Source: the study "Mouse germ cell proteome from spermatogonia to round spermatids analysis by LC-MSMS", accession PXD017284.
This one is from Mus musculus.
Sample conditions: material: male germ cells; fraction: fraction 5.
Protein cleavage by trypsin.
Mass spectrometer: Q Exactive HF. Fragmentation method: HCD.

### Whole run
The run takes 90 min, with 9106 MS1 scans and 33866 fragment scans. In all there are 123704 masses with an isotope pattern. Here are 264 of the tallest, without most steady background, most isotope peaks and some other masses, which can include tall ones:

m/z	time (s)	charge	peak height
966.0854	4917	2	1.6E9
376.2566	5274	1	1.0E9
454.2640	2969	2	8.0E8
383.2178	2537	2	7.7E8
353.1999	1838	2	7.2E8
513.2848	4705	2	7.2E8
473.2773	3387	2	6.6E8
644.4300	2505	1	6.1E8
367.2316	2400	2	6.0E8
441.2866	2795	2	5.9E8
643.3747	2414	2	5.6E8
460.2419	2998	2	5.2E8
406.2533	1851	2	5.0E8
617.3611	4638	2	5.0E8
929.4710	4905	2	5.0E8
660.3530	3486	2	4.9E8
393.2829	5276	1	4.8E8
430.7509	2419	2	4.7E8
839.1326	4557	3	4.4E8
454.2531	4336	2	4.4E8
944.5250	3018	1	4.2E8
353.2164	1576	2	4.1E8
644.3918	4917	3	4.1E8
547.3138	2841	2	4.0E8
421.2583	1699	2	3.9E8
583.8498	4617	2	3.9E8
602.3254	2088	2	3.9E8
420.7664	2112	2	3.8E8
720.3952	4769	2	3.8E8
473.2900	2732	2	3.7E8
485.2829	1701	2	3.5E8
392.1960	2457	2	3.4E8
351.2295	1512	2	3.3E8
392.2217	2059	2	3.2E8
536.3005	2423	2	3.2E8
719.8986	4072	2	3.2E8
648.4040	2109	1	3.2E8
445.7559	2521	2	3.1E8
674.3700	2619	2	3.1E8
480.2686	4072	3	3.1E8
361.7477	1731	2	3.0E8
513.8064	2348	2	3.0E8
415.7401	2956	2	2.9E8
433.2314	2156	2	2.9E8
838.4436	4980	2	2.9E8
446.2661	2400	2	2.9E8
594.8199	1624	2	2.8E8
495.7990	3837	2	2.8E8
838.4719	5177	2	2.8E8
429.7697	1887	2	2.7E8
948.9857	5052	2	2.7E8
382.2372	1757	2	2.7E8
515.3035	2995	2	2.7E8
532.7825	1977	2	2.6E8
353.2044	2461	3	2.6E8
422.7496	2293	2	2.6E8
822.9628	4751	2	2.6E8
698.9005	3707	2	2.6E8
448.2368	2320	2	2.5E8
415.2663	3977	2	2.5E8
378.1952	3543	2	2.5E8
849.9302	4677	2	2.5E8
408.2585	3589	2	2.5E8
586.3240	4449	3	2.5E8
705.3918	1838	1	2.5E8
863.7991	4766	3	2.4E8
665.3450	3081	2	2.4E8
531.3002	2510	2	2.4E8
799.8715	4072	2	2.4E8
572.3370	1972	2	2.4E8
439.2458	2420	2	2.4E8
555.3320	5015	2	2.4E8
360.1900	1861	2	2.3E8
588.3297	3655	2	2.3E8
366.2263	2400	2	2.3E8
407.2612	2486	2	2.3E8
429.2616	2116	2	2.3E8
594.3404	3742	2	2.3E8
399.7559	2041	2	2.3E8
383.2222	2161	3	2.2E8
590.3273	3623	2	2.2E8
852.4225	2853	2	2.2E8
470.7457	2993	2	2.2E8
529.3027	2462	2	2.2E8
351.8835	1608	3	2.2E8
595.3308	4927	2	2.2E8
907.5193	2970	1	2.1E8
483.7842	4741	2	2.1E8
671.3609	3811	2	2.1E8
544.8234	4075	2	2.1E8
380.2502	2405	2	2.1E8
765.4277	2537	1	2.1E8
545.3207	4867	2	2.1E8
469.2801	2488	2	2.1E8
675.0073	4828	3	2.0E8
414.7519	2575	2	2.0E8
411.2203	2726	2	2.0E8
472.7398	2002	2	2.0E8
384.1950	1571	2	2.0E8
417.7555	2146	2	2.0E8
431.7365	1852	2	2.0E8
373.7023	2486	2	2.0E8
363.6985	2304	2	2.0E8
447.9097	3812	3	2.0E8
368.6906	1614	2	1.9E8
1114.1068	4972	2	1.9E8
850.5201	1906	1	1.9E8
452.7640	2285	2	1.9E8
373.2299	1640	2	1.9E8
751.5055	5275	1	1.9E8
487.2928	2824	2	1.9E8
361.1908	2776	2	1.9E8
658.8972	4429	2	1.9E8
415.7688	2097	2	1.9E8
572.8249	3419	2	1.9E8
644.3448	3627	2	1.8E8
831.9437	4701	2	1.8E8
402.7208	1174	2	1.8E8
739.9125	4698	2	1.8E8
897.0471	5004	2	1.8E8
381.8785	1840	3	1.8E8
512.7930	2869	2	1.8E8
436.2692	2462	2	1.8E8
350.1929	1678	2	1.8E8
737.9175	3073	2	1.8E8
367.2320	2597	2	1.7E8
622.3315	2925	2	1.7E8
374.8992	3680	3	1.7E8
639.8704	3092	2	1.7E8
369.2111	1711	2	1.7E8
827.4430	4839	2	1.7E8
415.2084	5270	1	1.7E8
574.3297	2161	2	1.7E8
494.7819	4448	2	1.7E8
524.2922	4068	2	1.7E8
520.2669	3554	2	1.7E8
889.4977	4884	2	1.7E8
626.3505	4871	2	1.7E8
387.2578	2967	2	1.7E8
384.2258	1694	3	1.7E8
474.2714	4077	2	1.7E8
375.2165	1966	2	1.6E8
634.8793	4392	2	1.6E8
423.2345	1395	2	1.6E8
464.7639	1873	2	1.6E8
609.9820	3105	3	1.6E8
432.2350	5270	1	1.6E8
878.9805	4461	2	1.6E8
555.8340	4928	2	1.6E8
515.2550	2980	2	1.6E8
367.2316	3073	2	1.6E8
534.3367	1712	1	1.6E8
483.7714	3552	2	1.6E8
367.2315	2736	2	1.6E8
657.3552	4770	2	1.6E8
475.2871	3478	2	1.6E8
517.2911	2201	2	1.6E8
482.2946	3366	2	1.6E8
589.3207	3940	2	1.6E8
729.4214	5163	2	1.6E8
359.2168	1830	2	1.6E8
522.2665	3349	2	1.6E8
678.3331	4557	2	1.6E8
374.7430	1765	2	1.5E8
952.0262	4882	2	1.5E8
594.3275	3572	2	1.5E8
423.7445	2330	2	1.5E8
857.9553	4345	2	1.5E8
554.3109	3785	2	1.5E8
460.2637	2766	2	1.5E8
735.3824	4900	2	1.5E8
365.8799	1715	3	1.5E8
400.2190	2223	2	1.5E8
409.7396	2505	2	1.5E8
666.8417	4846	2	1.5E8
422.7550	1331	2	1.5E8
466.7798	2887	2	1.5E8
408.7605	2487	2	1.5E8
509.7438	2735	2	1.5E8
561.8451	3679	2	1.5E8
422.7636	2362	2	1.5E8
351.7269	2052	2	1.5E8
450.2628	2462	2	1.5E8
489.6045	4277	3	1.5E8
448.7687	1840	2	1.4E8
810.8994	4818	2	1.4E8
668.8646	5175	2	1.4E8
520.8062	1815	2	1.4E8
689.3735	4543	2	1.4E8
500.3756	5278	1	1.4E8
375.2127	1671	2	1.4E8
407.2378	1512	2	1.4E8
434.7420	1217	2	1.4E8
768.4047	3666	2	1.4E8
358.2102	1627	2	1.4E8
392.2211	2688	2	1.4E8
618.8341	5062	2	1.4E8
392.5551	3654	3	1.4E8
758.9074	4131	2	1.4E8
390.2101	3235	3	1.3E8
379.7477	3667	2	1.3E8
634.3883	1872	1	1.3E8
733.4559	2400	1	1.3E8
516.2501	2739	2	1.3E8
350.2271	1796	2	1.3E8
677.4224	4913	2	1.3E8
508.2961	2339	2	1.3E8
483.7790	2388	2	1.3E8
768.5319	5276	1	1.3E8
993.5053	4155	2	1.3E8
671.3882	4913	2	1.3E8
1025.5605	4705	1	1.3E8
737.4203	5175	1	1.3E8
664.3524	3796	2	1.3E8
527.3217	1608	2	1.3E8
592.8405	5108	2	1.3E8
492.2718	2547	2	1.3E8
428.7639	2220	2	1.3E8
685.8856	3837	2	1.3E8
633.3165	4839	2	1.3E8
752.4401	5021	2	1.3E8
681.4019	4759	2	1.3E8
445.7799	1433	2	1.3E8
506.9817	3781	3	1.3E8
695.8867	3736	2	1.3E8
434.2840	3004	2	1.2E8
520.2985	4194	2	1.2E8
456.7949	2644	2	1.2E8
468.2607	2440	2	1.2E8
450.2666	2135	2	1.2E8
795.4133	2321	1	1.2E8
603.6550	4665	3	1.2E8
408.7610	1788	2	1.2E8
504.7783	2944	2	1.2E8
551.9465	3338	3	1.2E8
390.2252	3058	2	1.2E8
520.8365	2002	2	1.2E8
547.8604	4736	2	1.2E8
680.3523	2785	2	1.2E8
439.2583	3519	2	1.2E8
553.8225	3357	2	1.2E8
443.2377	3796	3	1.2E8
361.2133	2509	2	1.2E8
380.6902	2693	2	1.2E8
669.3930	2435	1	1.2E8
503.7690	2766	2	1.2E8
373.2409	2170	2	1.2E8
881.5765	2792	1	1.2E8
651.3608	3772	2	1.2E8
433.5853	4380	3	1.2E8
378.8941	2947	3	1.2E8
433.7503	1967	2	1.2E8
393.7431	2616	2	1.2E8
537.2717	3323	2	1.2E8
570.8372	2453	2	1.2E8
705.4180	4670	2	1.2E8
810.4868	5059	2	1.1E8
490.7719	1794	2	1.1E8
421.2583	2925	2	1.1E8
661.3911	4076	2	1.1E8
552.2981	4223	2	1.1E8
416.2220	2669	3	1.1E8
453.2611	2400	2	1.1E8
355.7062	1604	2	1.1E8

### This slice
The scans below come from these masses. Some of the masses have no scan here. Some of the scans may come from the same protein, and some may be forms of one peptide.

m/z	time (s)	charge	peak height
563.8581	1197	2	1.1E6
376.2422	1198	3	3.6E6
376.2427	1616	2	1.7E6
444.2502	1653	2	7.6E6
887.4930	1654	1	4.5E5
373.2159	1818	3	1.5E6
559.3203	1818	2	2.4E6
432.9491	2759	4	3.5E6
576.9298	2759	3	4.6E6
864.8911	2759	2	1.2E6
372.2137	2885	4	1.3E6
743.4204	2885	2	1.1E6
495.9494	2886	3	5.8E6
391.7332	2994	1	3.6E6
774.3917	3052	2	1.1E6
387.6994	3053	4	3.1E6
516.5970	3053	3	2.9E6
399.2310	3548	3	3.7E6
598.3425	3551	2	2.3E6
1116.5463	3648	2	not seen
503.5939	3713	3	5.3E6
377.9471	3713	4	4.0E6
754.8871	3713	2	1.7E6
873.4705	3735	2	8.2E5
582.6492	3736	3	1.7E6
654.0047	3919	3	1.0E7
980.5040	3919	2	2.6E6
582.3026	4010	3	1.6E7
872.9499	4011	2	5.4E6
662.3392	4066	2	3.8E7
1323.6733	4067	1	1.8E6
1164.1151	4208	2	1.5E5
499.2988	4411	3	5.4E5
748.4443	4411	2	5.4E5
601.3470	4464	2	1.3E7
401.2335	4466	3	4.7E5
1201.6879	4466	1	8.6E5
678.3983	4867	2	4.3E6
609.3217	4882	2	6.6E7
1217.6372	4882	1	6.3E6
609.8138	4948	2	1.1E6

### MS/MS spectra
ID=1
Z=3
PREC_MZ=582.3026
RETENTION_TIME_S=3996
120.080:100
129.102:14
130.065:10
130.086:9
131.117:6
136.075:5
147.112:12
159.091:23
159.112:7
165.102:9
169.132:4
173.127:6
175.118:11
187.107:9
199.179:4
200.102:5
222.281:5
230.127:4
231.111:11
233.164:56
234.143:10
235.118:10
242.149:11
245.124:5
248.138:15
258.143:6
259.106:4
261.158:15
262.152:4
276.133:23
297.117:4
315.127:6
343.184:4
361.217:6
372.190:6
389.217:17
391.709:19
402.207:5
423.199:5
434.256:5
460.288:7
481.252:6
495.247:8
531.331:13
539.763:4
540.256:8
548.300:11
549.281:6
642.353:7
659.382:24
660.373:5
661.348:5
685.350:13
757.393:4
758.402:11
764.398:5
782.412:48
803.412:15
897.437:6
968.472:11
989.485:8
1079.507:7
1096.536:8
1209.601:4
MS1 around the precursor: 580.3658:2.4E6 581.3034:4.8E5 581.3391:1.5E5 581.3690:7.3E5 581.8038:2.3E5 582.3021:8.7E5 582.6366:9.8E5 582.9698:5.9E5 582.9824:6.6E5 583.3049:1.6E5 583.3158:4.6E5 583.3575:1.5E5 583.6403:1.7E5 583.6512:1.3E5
Explained peaks:
  120.080 imm F
  233.164 a2
  782.412 y7
  276.133 internal-FQ
  391.709 y7++
  389.217 b3
  261.158 b2
  248.138 internal-FQ-CO
  129.102 y1-H2O
  147.112 y1
  242.149 internal-LQ
  548.300 y5
  968.472 y9
  234.143 y2
  235.118 internal-PH
  130.086 y1-NH3
  540.256 y10-NH3++
  1096.536 y10
  1079.507 y10-NH3
  315.127 internal-QAD
  372.190 b3-NH3
  897.437 y8
  361.217 a3
  764.398 y7-H2O
  423.199 internal-FQF
  434.256 y4
  200.102 internal-QA
  343.184 y6++
  539.763 y10-H2O++
Ranked matches:
1) LFQFLQADPHNSLSK, probability 0.99
Source protein: Enhancer of mRNA-decapping protein 4 (Edc4, Q3UJB9)

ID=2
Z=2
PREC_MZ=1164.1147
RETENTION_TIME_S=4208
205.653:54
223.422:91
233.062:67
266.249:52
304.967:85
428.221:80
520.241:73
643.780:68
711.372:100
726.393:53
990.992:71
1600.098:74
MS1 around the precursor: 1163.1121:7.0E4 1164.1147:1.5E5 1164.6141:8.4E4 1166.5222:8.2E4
Explained peaks:
  711.372 y7
  428.221 y4
  520.241 b4
Ranked matches:
1) LQDYPSLSHIVVYVPSVHGSK via the M+2 peak, probability 0.60
Source protein: GPI inositol-deacylase (Pgap1, Q3UUQ7), if the peptide is right

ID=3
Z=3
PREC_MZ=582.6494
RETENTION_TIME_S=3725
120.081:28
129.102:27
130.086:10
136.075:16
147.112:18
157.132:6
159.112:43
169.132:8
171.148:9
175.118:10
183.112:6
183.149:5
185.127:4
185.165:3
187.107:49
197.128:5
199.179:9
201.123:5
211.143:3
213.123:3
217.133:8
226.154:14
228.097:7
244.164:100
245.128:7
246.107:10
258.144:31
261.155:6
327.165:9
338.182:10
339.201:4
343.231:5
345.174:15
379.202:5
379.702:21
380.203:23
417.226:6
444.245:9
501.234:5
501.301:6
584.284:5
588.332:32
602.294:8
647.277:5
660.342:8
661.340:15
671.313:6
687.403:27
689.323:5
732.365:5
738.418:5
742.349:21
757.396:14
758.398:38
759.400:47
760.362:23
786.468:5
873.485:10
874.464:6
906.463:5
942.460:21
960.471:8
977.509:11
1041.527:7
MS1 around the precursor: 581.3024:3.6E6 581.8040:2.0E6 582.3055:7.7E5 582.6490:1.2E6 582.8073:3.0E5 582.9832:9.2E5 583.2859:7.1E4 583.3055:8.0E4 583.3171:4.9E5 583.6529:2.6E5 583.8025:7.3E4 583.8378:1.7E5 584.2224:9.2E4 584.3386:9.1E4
Explained peaks:
  244.164 y2
  588.332 y6
  258.144 internal-SAV
  687.403 y7
  129.102 y1-H2O
  760.362 b7
  742.349 b7-H2O
  942.460 b9-H2O
  147.112 y1
  136.075 imm Y
  345.174 internal-VSSA
  226.154 y2-H2O
  246.107 internal-SSA
  130.086 y1-NH3
  338.182 b3
  960.471 b9
  602.294 b5
  228.097 internal-SSA-H2O
  1041.527 b10-H2O
  671.313 b6-H2O
  183.112 b2-H2O
  501.301 y5
  689.323 b6
  732.365 a7
  201.123 b2
  786.468 y8
  584.284 b5-H2O
  343.231 y3
Ranked matches:
1) LSHYTSALSVVSSAVPK, probability 0.99
Source protein: GPI inositol-deacylase (Pgap1, Q3UUQ7)

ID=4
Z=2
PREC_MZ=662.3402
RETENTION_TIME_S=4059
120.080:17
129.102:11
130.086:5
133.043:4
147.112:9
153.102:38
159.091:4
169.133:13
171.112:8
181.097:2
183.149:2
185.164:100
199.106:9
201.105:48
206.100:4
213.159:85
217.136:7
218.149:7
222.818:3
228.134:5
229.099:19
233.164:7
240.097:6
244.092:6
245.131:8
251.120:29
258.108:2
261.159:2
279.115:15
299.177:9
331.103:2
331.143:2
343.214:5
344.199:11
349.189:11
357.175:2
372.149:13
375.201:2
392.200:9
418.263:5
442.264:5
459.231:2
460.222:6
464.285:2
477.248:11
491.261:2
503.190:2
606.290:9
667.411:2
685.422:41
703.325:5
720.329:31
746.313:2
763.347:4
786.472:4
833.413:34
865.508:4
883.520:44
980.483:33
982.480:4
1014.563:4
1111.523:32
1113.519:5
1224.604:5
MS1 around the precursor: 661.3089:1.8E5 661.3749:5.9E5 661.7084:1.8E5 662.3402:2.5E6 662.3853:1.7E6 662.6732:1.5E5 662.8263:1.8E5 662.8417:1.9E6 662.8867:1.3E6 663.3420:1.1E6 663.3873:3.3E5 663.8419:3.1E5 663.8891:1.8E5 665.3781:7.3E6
Explained peaks:
  185.164 a2
  213.159 b2
  833.413 y7
  980.483 y8
  1111.523 y9
  720.329 y6
  251.120 internal-MF-CO
  120.080 imm F
  279.115 internal-MF
  372.149 internal-NEQ
  349.189 y3
  129.102 y1-H2O
  477.248 y4
  344.199 b3
  147.112 y1
  606.290 y5
  392.200 internal-LMF
  245.131 internal-LM
  233.164 internal-FI-CO
  217.136 internal-LM-CO
  218.149 y2
  460.222 y4-NH3
  240.097 internal-EQ-H2O
  244.092 internal-NE
  130.086 y1-NH3
  1224.604 y10
  228.134 internal-IN
  357.175 internal-INE
  503.190 internal-NEQM
  258.108 internal-EQ
  331.143 internal-QMA
  261.159 internal-FI
  375.201 internal-FIN
  491.261 b4
Ranked matches:
1) VLMFINEQMAK, probability 0.99
Source protein: Testis expressed 13B (Tex13b, Q99MW5)

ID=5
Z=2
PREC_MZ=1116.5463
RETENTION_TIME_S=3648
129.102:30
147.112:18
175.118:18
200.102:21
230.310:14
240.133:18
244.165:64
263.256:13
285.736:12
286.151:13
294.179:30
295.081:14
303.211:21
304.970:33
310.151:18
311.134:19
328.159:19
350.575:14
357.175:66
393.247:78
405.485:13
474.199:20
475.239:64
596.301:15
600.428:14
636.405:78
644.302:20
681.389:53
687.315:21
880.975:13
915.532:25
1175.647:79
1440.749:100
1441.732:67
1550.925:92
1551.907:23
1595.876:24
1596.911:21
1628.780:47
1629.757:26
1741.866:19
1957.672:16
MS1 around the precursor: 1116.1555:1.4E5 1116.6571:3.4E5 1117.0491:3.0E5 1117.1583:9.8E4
Explained peaks:
  1440.749 y12
  475.239 y3
  1628.780 y14
  687.315 y5
  200.102 b2
  644.302 b6-NH3
  474.199 b4-NH3
  1741.866 y15
  328.159 b3
  311.134 b3-NH3
  310.151 b3-H2O
  175.118 y1
Ranked matches:
1) QAQYLGMPINGPFKPDHYR, probability 0.90
Source protein: Adenosylhomocysteinase (Ahcy, P50247)

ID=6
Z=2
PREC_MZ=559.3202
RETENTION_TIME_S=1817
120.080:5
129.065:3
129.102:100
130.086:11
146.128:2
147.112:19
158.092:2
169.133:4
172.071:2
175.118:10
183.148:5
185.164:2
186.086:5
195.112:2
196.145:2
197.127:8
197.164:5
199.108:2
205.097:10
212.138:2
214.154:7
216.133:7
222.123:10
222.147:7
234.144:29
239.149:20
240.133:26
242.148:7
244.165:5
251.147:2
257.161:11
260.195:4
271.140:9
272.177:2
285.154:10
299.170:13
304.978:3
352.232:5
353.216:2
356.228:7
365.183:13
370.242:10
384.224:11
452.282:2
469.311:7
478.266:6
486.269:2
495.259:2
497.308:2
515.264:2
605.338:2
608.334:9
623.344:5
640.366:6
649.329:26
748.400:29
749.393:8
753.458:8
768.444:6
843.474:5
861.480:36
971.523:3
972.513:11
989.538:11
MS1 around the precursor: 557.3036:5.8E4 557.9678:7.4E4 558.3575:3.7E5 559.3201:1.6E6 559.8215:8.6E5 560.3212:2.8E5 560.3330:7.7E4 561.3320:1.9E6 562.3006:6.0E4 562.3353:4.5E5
Explained peaks:
  129.102 y1-H2O
  861.480 y8
  234.144 y2
  748.400 y7
  649.329 y6
  240.133 b2-NH3
  239.149 b2-H2O
  147.112 y1
  365.183 y3
  257.161 b2
  384.224 internal-IVGN
  130.086 y1-NH3
  972.513 y9-NH3
  989.538 y9
  370.242 b3
  285.154 internal-GNL
  271.140 internal-VGN
  753.458 b7
  216.133 y2-H2O
  214.154 internal-QI-CO
  469.311 b4
  242.148 internal-QI
  478.266 y4
  352.232 b3-H2O
  623.344 b6-NH3
  843.474 y8-H2O
  971.523 b9
  172.071 internal-GN
  353.216 b3-NH3
  452.282 b4-NH3
  486.269 b9++
Ranked matches:
1) KQIVGNLMSK, probability 0.99
Source protein: Fidgetin-like protein 1 (Fignl1, Q8BPY9)

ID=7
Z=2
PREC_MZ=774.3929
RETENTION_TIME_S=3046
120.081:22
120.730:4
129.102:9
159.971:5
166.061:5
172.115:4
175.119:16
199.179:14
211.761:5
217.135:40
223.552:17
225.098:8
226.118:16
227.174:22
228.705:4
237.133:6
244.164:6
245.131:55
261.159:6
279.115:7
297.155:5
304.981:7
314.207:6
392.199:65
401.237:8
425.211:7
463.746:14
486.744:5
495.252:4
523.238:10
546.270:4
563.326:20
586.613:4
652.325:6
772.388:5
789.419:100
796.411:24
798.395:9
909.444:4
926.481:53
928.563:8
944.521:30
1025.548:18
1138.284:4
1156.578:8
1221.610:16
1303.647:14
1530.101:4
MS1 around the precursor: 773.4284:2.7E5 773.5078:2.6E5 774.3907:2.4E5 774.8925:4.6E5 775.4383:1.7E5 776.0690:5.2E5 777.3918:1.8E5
Explained peaks:
  789.419 y6
  392.199 b3
  245.131 b2
  926.481 y7
  217.135 a2
  120.081 imm F
  563.326 y4
  1025.548 y8
  463.746 y7++
  1303.647 y10
  523.238 b4
  129.102 y1-H2O
  1156.578 y9
  279.115 internal-FM
  237.133 internal-VH
  652.325 y10++
  244.164 y2
  261.159 internal-LF
  772.388 y6-NH3
  909.444 y7-NH3
Ranked matches:
1) MLFMVHPEYRPK, probability 0.99
Source protein: Casein kinase II subunit beta (Csnk2b, P67871)

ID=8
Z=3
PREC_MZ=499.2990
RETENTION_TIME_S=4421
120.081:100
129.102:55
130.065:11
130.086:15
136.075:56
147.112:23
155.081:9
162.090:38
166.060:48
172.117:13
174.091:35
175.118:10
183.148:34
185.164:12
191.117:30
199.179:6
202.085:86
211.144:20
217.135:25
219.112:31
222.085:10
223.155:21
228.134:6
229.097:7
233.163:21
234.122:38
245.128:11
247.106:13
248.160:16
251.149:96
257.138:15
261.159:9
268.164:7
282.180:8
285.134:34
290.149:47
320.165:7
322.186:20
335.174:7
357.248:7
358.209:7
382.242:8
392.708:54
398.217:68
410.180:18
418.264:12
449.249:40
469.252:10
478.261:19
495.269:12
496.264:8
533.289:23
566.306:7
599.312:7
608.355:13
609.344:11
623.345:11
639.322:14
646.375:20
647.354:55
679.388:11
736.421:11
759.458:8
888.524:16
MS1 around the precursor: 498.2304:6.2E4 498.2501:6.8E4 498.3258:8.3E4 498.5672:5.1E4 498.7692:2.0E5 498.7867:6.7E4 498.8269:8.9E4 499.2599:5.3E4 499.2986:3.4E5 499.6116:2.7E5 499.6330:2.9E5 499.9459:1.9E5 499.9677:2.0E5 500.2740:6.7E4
Explained peaks:
  129.102 y1-H2O
  533.289 y5
  147.112 y1
  646.375 y6
  248.160 y2
  130.086 y1-NH3
  418.264 y4
  759.458 y7
Ranked matches:
1) IKPLGPMLLN[+0.9840]GLTK, probability 0.90
Source protein: Proteasome adapter and scaffold protein ECM29 (Ecpas, Q6PDI5)

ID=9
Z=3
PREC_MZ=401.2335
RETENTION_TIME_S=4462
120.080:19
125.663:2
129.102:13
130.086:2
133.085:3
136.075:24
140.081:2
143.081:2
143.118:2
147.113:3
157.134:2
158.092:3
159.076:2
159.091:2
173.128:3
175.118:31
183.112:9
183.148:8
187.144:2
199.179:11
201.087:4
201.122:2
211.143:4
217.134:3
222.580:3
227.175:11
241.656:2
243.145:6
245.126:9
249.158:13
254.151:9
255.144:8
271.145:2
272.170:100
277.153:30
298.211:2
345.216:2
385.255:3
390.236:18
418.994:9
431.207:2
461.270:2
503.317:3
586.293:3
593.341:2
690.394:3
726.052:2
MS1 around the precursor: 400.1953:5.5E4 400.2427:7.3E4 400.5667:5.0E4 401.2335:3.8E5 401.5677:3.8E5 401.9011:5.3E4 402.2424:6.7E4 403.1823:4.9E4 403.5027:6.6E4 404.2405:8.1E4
Explained peaks:
  272.170 y2
  175.118 y1
  277.153 b2
  136.075 imm Y
  390.236 b3
  249.158 a2
  199.179 internal-LL-CO
  227.175 internal-LL
  255.144 y2-NH3
  158.092 y1-NH3
  586.293 y6
  503.317 b4
  298.211 internal-LLA
  143.081 internal-AA
Ranked matches:
1) YLLLLAAGDPR, probability 0.98
Source protein: Proteasome adapter and scaffold protein ECM29 (Ecpas, Q6PDI5)

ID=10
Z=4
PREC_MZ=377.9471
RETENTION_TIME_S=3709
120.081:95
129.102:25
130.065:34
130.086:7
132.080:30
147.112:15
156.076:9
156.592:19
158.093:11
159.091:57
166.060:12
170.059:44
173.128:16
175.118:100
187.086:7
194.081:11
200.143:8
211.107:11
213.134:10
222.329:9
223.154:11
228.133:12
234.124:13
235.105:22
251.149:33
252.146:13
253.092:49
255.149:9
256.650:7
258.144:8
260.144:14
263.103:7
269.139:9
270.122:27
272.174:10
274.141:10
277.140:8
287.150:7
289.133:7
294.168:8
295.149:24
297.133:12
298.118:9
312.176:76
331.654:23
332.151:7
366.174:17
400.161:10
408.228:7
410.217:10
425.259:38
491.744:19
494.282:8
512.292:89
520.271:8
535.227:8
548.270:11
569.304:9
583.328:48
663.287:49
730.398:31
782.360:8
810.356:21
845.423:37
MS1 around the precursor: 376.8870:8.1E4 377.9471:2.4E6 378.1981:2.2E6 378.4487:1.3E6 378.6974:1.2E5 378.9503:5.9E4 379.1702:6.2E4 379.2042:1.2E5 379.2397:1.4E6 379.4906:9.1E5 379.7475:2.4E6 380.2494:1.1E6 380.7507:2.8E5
Explained peaks:
  175.118 y1
  120.081 imm F
  512.292 y4
  312.176 y2
  159.091 imm W
  253.092 internal-HD
  583.328 y5
  425.259 y3
  845.423 y7
  251.149 internal-LH
  730.398 y6
  295.149 y2-NH3
  235.105 internal-DF-CO
  156.592 y2++
  491.744 y8++
  366.174 internal-LHD
  228.133 b2
  223.154 internal-LH-CO
  158.093 y1-NH3
  211.107 b2-NH3
  400.161 internal-HDF
  213.134 y3++
  294.168 y2-H2O
  494.282 y4-H2O
  256.650 y4++
  263.103 internal-DF
Ranked matches:
1) VQWLHDFASLHR, probability 0.99
Source protein: Testis expressed 13B (Tex13b, Q99MW5)

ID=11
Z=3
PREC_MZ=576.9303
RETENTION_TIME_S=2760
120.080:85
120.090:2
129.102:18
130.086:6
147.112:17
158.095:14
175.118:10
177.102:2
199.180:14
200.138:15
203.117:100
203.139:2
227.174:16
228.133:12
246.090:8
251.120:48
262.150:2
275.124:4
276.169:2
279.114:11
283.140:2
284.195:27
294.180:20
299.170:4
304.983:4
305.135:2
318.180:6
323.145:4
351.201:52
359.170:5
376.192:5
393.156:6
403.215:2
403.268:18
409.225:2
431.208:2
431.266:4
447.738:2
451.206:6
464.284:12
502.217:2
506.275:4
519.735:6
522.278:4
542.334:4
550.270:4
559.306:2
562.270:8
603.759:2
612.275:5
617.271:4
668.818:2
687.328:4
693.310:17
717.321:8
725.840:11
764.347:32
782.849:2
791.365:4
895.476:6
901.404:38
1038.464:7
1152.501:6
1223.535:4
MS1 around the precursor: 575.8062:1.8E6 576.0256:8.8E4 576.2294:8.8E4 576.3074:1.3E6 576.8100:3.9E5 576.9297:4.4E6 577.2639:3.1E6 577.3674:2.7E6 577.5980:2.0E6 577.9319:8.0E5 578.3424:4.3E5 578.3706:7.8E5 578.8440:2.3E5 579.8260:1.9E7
Explained peaks:
  120.080 imm F
  251.120 a2
  901.404 y7
  764.347 y6
  693.310 y5
  200.138 internal-NL-CO
  228.133 internal-NL
  725.840 y12++
  279.114 b2
  175.118 y1
  246.090 internal-MN
  717.321 y12-NH3++
  562.270 y4
  1038.464 y8
  393.156 b3
  451.206 y7++
  519.735 y8++
  1152.501 y9
  359.170 internal-MNL
  376.192 y3
  612.275 y10++
  791.365 y13++
  1223.535 y10
  299.170 internal-NLA
  323.145 internal-ANH
  275.124 internal-HH
  262.150 y2
  668.818 y11++
  782.849 y13-NH3++
  603.759 y10-NH3++
Ranked matches:
1) FMNLANHHAMWNSR, probability 0.99
Source protein: Proteasome adapter and scaffold protein ECM29 (Ecpas, Q6PDI5)

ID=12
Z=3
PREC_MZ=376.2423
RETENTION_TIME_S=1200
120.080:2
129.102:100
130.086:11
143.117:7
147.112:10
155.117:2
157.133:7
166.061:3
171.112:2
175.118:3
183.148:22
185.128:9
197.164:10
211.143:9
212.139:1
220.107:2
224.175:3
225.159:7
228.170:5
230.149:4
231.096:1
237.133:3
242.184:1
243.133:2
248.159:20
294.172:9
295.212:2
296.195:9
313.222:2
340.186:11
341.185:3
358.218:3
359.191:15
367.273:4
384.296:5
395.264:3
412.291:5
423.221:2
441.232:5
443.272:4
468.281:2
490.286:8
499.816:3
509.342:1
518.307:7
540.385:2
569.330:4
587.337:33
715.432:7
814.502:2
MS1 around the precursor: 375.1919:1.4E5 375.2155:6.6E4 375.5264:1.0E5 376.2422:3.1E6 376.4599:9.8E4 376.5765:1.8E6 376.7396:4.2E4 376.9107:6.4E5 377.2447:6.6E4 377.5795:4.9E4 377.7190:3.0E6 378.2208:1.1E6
Explained peaks:
  129.102 y1-H2O
  587.337 y5
  183.148 internal-PI-CO
  248.159 y2
  359.191 y3-H2O
  130.086 y1-NH3
  340.186 internal-PIE
  147.112 y1
  211.143 internal-PI
  296.195 b3-NH3
  185.128 internal-LA
  294.172 y5++
  490.286 y4
  143.117 internal-AV-CO
  157.133 internal-LA-CO
  715.432 y6
  225.159 b2-NH3
  384.296 a4
  228.170 internal-VK
  441.232 internal-PIET
  412.291 b4
  230.149 y2-H2O
  569.330 y5-H2O
  443.272 y8++
  237.133 y4-NH3++
  499.816 y9++
  358.218 y6++
  224.175 b2-H2O
  395.264 b4-NH3
  313.222 b3
  468.281 internal-KPIE
  814.502 y7
  171.112 internal-AV
  295.212 b3-H2O
  243.133 internal-IE
  540.385 b5
  242.184 b2
  231.096 internal-ET
Ranked matches:
1) KLAVKPIETK, probability 0.99
Source protein: PSME3-interacting protein (Psme3ip1, Q91WE2)

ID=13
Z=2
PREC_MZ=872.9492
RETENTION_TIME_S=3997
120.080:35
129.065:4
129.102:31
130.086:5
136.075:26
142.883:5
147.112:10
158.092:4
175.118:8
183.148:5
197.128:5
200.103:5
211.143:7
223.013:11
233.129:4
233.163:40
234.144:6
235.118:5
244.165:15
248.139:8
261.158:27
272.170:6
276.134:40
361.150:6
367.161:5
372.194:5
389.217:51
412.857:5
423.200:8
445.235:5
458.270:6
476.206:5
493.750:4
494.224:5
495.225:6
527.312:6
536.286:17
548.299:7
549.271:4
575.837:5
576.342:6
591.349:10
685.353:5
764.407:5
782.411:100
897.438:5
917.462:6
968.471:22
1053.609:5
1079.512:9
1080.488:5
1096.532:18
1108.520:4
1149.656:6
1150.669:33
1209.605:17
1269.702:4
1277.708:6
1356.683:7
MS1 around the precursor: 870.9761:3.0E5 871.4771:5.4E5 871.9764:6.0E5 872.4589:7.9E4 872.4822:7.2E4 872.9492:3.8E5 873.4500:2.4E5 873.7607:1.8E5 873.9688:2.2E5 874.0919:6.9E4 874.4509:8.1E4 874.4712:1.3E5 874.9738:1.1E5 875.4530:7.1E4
Same neutral mass as scan 1, in a different charge state and at about the same time. The peaks in common include scan 1's b3, y1, y2, y5, y7, y8, y9 and y10.
Explained peaks:
  782.411 y7
  389.217 b3
  233.163 a2
  276.134 internal-FQ
  120.080 imm F
  129.102 y1-H2O
  261.158 b2
  968.471 y9
  1096.532 y10
  1209.605 y11
  536.286 b4
  147.112 y1
  1079.512 y10-NH3
  423.200 internal-FQF
  248.139 internal-FQ-CO
  1356.683 y12
  548.299 y5
  234.144 y2
  130.086 y1-NH3
  897.438 y8
  372.194 b3-NH3
  200.103 internal-QA
  685.353 y6
  235.118 internal-PH
  764.407 y7-H2O
  549.271 internal-PHNSL
Ranked matches:
1) LFQFLQADPHNSLSK, probability 0.99
Source protein: Enhancer of mRNA-decapping protein 4 (Edc4, Q3UJB9)

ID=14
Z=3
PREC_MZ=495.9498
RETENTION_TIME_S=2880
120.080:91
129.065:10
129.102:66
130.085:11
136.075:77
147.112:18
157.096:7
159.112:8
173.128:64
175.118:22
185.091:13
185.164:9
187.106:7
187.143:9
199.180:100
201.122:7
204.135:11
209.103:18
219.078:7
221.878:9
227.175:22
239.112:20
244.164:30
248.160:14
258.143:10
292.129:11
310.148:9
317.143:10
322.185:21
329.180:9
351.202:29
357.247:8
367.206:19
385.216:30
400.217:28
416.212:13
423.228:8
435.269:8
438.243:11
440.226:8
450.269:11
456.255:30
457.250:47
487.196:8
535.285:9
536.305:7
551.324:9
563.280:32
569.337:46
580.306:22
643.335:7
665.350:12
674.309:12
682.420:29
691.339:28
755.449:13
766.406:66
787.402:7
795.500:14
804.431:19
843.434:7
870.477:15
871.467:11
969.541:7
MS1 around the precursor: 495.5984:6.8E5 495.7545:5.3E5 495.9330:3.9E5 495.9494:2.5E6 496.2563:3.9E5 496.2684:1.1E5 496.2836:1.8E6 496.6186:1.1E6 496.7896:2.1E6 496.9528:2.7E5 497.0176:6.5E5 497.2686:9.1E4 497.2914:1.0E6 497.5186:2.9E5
Explained peaks:
  136.075 imm Y
  129.102 y1-H2O
  569.337 y5
  563.280 b5
  385.216 y3
  456.255 y4
  682.420 y6
  400.217 b4
  691.339 b6
  322.185 internal-LAH
  804.431 b7
  367.206 y3-H2O
  147.112 y1
  795.500 y7
  248.160 y2
  674.309 b6-NH3
  438.243 y4-H2O
  130.085 y1-NH3
  258.143 b2
  329.180 b3
  310.148 internal-AHT
  535.285 a5
  435.269 internal-LLAH
  787.402 b7-NH3
Ranked matches:
1) KEAAYQLLLAHTK, probability 0.99
Source protein: Testis expressed 13B (Tex13b, Q99MW5)
Apparently also in the isolation window: SIPSMVDGLKPGQR/3 at m/z 495.60, with y1 175.118, b2 201.122, y4 457.250, y7 755.449, y8 870.477, y9 969.541

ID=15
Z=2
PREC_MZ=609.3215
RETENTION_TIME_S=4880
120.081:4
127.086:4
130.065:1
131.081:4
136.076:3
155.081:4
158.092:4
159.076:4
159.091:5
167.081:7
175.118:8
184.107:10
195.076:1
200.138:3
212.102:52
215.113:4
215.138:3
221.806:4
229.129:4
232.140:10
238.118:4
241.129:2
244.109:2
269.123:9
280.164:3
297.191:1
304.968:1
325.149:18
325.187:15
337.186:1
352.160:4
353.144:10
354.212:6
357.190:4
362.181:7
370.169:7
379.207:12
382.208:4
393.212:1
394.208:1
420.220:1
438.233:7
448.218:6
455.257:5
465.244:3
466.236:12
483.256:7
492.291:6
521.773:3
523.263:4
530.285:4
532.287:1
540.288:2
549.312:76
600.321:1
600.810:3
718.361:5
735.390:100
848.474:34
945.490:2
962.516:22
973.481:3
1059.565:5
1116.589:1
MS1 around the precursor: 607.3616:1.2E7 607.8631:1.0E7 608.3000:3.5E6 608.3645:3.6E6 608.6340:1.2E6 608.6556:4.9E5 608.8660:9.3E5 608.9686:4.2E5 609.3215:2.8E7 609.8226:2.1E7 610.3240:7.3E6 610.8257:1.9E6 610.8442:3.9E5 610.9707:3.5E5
Explained peaks:
  735.390 y6
  549.312 y5
  212.102 internal-PN
  848.474 y7
  962.516 y8
  325.187 internal-PNL
  379.207 y3
  353.144 b4-NH3
  184.107 internal-PN-CO
  232.140 y2
  269.123 internal-GPN
  175.118 y1
  483.256 b5
  362.181 y3-NH3
  370.169 b4
  492.291 y4
  1059.565 y9
  159.091 imm W
  455.257 a5
  718.361 y6-NH3
  159.076 b2
  530.285 y9++
  158.092 y1-NH3
  120.081 imm F
  127.086 internal-GP-CO
  155.081 internal-GP
  352.160 b4-H2O
  131.081 a2
  215.113 y2-NH3
  382.208 internal-GPNL
  238.118 b3-H2O
  357.190 internal-LWG
  600.810 precursor-NH3++
  465.244 b5-H2O
  521.773 y9-NH3++
  945.490 y8-NH3
  244.109 internal-WG
  532.287 y5-NH3
  1116.589 y10
  600.321 precursor-H2O++
Ranked matches:
1) TGPNLWGLFGR, probability 0.99
Source protein: Cytochrome c, testis-specific (Cyct, P00015)

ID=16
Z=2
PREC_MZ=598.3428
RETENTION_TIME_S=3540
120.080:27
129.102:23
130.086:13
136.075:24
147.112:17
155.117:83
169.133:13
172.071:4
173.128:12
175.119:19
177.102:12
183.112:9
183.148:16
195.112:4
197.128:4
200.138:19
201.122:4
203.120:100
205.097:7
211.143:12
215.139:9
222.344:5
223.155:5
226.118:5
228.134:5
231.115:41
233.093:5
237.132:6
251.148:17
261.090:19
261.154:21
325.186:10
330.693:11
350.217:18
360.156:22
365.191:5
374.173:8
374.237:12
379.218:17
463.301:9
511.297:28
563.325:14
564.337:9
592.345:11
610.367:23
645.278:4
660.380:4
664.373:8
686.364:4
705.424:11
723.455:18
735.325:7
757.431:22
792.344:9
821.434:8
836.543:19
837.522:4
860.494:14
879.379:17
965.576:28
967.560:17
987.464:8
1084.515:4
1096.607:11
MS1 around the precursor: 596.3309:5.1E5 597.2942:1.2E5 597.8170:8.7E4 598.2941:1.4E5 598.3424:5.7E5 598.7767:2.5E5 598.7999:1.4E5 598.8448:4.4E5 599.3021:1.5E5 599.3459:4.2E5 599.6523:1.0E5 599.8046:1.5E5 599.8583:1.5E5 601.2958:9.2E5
Explained peaks:
  203.120 a2
  231.115 b2
  965.576 y8
  511.297 y4
  610.367 y5
  129.102 y1-H2O
  360.156 b3
  261.154 y2
  836.543 y7
  723.455 y6
  350.217 internal-LVH
  147.112 y1
  130.086 y1-NH3
  374.237 y3
  1096.607 y9
  463.301 internal-LLVH
  374.173 internal-MEL
  365.191 internal-HLN
Ranked matches:
1) VMELLVHLNK, probability 0.99
Source protein: Proteasome adapter and scaffold protein ECM29 (Ecpas, Q6PDI5)

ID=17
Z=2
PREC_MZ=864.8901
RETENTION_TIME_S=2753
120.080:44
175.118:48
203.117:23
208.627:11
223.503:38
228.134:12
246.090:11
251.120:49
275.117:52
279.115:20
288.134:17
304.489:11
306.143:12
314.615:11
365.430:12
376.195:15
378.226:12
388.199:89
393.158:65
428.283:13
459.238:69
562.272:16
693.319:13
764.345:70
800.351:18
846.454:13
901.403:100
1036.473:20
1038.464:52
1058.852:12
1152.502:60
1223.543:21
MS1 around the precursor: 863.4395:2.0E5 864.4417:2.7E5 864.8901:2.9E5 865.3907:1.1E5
Same neutral mass as scan 11, at another charge and at about the same time. Recurring here: scan 11's y1, y3, y4, y6, y7, y8, y9 and y10.
Explained peaks:
  901.403 y7
  764.345 y6
  393.158 b3
  1152.502 y9
  1038.464 y8
  251.120 a2
  175.118 y1
  120.080 imm F
  1223.543 y10
  279.115 b2
  1036.473 b9
  562.272 y4
  376.195 y3
  228.134 internal-NL
  246.090 internal-MN
Ranked matches:
1) FMNLANHHAMWNSR, probability 0.99
Source protein: Proteasome adapter and scaffold protein ECM29 (Ecpas, Q6PDI5)

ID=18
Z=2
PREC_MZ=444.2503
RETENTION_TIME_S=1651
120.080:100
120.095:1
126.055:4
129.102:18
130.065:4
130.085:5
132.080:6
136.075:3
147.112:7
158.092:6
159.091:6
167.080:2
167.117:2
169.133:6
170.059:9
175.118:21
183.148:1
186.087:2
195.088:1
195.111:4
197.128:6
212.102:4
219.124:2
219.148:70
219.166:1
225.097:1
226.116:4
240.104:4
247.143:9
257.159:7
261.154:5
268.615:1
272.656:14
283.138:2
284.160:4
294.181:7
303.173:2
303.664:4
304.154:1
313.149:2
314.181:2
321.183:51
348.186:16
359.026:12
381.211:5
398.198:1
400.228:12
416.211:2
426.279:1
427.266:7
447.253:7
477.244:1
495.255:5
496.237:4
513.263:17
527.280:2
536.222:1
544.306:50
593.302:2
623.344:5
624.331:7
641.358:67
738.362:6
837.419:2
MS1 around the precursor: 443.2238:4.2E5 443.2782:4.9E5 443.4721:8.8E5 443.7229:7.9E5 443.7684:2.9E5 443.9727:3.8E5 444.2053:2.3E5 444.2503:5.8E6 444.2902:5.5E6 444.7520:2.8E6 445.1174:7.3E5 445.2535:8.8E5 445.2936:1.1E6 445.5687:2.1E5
Explained peaks:
  120.080 imm F
  219.148 a2
  641.358 y6
  321.183 y6++
  544.306 y5
  129.102 y1-H2O
  348.186 y3
  272.656 y5++
  247.143 b2
  447.253 y4
  624.331 y6-NH3
  147.112 y1
  294.181 internal-VPP
  197.128 internal-VP
  169.133 internal-VP-CO
  381.211 internal-PPVS
  623.344 y6-H2O
  495.255 internal-PPVSN
  261.154 y2
  130.085 y1-NH3
  284.160 internal-PVS
  195.111 internal-PP
  527.280 y5-NH3
  167.117 internal-PP-CO
Ranked matches:
1) FVPPVSNK, probability 0.99
Source protein: Fidgetin-like protein 1 (Fignl1, Q8BPY9)

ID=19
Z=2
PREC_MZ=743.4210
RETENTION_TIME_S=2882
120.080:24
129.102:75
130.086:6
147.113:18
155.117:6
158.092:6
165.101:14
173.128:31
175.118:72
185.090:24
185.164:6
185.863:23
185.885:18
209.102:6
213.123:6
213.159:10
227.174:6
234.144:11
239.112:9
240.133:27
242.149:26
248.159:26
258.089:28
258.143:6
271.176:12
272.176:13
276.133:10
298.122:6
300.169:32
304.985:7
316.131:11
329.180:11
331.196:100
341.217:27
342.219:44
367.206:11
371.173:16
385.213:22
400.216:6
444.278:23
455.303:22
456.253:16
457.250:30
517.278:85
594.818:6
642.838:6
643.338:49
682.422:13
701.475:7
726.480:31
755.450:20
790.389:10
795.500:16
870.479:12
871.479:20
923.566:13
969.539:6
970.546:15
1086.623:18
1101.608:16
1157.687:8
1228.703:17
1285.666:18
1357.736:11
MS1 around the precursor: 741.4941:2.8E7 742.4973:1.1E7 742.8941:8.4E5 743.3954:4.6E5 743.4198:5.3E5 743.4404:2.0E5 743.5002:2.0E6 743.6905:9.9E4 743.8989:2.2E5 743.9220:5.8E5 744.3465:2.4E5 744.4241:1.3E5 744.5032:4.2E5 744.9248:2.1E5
The same neutral mass as scan 14, at another charge and at about the same time. The peaks in common include that scan's b3, b4, y1, y2, y3, y4, y6 and y7.
Explained peaks:
  129.102 y1-H2O
  240.133 b2-H2O
  248.159 y2
  385.213 y3
  147.113 y1
  1086.623 y9
  1228.703 y11
  795.500 y7
  456.253 y4
  1101.608 b10
  923.566 y8
  682.422 y6
  367.206 y3-H2O
  329.180 b3
  1357.736 y12
  258.143 b2
  130.086 y1-NH3
  400.216 b4
Ranked matches:
1) KEAAYQLLLAHTK, probability 0.99
Source protein: Testis expressed 13B (Tex13b, Q99MW5)
Apparently also in the isolation window: SIPSMVDGLKPGQR/2 at m/z 742.89, with y1 175.118, y4 457.250, y7 755.450, y8 870.479, y9 969.539

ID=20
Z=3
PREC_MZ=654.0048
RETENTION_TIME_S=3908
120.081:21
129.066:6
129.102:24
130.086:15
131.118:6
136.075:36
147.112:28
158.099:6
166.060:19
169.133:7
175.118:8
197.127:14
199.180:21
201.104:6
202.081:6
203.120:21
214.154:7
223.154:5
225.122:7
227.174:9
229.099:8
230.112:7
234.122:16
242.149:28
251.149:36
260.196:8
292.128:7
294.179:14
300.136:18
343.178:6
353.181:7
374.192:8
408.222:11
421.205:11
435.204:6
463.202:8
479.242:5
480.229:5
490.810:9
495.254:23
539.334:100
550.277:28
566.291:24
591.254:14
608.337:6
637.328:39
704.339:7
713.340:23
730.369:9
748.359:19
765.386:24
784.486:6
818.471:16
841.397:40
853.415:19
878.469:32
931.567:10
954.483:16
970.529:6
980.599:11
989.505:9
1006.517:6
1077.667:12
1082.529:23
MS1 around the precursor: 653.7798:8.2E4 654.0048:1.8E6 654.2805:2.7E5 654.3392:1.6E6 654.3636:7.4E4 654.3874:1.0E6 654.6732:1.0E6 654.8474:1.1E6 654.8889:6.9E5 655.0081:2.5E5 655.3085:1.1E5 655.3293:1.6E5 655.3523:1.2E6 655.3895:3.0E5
Explained peaks:
  841.397 b7
  637.328 y6
  136.075 imm Y
  251.149 b2
  878.469 y8
  147.112 y1
  242.149 internal-QL
  550.277 b5
  129.102 y1-H2O
  765.386 y7
  566.291 y5
  495.254 y4
  1082.529 b9
  713.340 b6
  120.081 imm F
  748.359 y7-NH3
  300.136 internal-PMA
  954.483 b8
  130.086 y1-NH3
  294.179 y2
  591.254 internal-PMAYQ
  408.222 y3
  421.205 b7++
  989.505 y9-NH3
  229.099 internal-PM
  374.192 y7-H2O++
  463.202 internal-PMAY
  292.128 internal-YQ
  214.154 internal-QL-CO
  230.112 internal-AAS
  704.339 internal-PMAYQL
  202.081 internal-SN
  201.104 internal-PM-CO
  1006.517 y9
  479.242 b4
  223.154 a2
Ranked matches:
1) IHPMAYQLQLQAASNFK, probability 0.99
Source protein: Casein kinase II subunit beta (Csnk2b, P67871)

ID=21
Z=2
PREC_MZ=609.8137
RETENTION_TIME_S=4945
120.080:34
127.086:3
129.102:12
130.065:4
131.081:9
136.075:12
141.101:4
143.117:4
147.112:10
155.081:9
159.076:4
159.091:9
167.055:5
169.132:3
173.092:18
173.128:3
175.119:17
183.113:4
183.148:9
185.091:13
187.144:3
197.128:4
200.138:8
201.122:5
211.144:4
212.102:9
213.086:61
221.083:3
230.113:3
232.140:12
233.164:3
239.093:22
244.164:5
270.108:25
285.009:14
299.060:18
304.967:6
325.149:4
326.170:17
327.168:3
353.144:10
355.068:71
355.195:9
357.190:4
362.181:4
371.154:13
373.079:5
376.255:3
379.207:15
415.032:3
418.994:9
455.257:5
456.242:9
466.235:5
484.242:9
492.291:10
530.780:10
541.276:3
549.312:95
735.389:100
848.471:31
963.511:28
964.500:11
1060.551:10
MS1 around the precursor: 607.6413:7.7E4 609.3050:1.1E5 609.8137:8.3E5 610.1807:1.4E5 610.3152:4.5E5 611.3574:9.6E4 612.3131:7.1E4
Against scan 15, the neutral mass is about 0.98 Da heavier. Recurring here: that scan's b2, y1, y2, y3, y4, y5, y6 and y7. Shifted by that mass, divided by the ion's charge: that scan's b4 to 371.154, b5 to 484.242, y8 to 963.511, y9 to 1060.551, y9++ to 530.780.
Explained peaks:
  735.389 y6
  549.312 y5
  213.086 internal-PN[+0.9840]
  120.080 imm F
  848.471 y7
  963.511 y8
  270.108 internal-GPN[+0.9840]
  326.170 internal-PN[+0.9840]L
  175.119 y1
  379.207 y3
  371.154 b4
  185.091 internal-PN[+0.9840]-CO
  232.140 y2
  353.144 b4-H2O
  492.291 y4
  1060.551 y9
  530.780 y9++
  155.081 internal-GP
  159.091 imm W
  456.242 a5
  131.081 a2
  484.242 b5
  159.076 b2
  357.190 internal-LWG
  362.181 y3-NH3
  127.086 internal-GP-CO
Ranked matches:
1) TGPN[+0.9840]LWGLFGR, probability 0.99
Source protein: Cytochrome c, testis-specific (Cyct, P00015)

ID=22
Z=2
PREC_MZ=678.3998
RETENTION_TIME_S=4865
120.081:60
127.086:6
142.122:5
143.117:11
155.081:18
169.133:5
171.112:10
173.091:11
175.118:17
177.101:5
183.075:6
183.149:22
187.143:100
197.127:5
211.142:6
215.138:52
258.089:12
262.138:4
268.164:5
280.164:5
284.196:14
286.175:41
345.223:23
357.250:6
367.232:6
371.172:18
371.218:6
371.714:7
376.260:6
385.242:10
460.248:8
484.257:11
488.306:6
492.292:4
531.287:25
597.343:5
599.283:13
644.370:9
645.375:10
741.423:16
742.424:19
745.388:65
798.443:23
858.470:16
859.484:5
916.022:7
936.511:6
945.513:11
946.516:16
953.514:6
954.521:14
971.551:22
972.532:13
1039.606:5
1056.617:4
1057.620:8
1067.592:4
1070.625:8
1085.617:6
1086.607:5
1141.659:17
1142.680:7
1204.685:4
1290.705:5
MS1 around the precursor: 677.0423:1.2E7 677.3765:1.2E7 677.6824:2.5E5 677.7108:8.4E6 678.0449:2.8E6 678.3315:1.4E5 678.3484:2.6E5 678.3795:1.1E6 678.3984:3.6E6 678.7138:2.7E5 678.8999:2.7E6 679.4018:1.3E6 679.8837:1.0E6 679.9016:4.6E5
Explained peaks:
  187.143 a2
  745.388 y6
  215.138 b2
  286.175 b3
  183.149 internal-LP-CO
  971.551 y8
  371.172 internal-LPC[+57.0215]
  1141.659 y10
  858.470 y7
  284.196 internal-IAV
  954.521 y8-NH3
  599.283 internal-PC[+57.0215]LLD
  258.089 internal-PC[+57.0215]
  484.257 internal-LLPC[+57.0215]
  143.117 internal-AV-CO
  385.242 b4
  171.112 internal-AV
  1070.625 y9
  211.142 internal-LP
  367.232 b4-H2O
  488.306 y4
  357.250 a4
  268.164 b3-H2O
  197.127 b2-H2O
  262.138 y2
Ranked matches:
1) TIAVLLPC[+57.0215]LLDK, probability 0.99
Source protein: Proteasome adapter and scaffold protein ECM29 (Ecpas, Q6PDI5)
Apparently also in the isolation window: EAGFLRPVTIFGPIADVAR/3 at m/z 677.04, with y1 175.118, y3 345.223, y4 460.248, y5 531.287, y6 644.370, y7 741.423, y8 798.443, y9 945.513

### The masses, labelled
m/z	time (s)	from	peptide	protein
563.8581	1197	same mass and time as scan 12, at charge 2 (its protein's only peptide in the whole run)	KLAVKPIETK	Psme3ip1 (rests on one peptide)
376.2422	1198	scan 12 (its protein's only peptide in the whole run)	KLAVKPIETK	Psme3ip1 (rests on one peptide)
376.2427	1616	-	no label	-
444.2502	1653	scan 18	FVPPVSNK	Fignl1
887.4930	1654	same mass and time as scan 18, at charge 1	FVPPVSNK	Fignl1
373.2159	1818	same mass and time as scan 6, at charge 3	KQIVGNLMSK	Fignl1
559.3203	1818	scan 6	KQIVGNLMSK	Fignl1
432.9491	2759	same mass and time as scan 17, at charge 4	FMNLANHHAMWNSR	Ecpas
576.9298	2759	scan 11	FMNLANHHAMWNSR	Ecpas
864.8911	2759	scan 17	FMNLANHHAMWNSR	Ecpas
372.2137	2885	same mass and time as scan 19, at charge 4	KEAAYQLLLAHTK	Tex13b
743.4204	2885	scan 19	KEAAYQLLLAHTK	Tex13b
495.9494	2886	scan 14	KEAAYQLLLAHTK	Tex13b
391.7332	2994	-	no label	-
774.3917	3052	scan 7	MLFMVHPEYRPK	Csnk2b
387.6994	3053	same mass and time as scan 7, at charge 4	MLFMVHPEYRPK	Csnk2b
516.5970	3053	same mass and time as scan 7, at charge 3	MLFMVHPEYRPK	Csnk2b
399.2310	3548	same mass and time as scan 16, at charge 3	VMELLVHLNK	Ecpas
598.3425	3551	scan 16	VMELLVHLNK	Ecpas
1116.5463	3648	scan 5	QAQYLGMPINGPFKPDHYR	Ahcy
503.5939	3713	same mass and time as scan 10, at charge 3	VQWLHDFASLHR	Tex13b
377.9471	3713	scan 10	VQWLHDFASLHR	Tex13b
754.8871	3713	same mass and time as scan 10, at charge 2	VQWLHDFASLHR	Tex13b
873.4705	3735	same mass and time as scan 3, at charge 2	LSHYTSALSVVSSAVPK	Pgap1
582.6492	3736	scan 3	LSHYTSALSVVSSAVPK	Pgap1
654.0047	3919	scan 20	IHPMAYQLQLQAASNFK	Csnk2b
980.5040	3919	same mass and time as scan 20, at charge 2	IHPMAYQLQLQAASNFK	Csnk2b
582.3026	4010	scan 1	LFQFLQADPHNSLSK	Edc4
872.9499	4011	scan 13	LFQFLQADPHNSLSK	Edc4
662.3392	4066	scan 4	VLMFINEQMAK	Tex13b
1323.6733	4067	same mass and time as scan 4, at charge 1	VLMFINEQMAK	Tex13b
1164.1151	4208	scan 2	LQDYPSLSHIVVYVPSVHGSK via the M+2 peak (uncertain)	Pgap1, if the peptide is right
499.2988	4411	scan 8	IKPLGPMLLN[+0.9840]GLTK	Ecpas
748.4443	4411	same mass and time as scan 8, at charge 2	IKPLGPMLLN[+0.9840]GLTK	Ecpas
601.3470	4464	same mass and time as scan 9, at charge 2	YLLLLAAGDPR	Ecpas
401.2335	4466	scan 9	YLLLLAAGDPR	Ecpas
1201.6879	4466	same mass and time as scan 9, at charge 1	YLLLLAAGDPR	Ecpas
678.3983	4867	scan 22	TIAVLLPC[+57.0215]LLDK	Ecpas
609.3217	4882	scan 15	TGPNLWGLFGR	Cyct
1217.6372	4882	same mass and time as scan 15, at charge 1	TGPNLWGLFGR	Cyct
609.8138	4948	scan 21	TGPN[+0.9840]LWGLFGR	Cyct

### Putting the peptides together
- Scans 4, 10, 14 and 19: 3 peptides of Testis expressed 13B (Tex13b, Q99MW5). These scans cover residues 15-25, 88-99 and 121-133 of its 186 residues.
- Scans 6 and 18: 2 peptides of Fidgetin-like protein 1 (Fignl1, Q8BPY9). These scans cover residues 349-356 and 583-592 of its 683 residues.
- Scans 7 and 20: 2 peptides of Casein kinase II subunit beta (Csnk2b, P67871). These scans cover residues 166-177 and 192-208 of its 215 residues.
- Scans 8, 9, 11, 16, 17 and 22: 5 peptides of Proteasome adapter and scaffold protein ECM29 (Ecpas, Q6PDI5). These scans cover residues 52-61, 386-399, 512-522, 1080-1093 and 1245-1256 of its 1840 residues.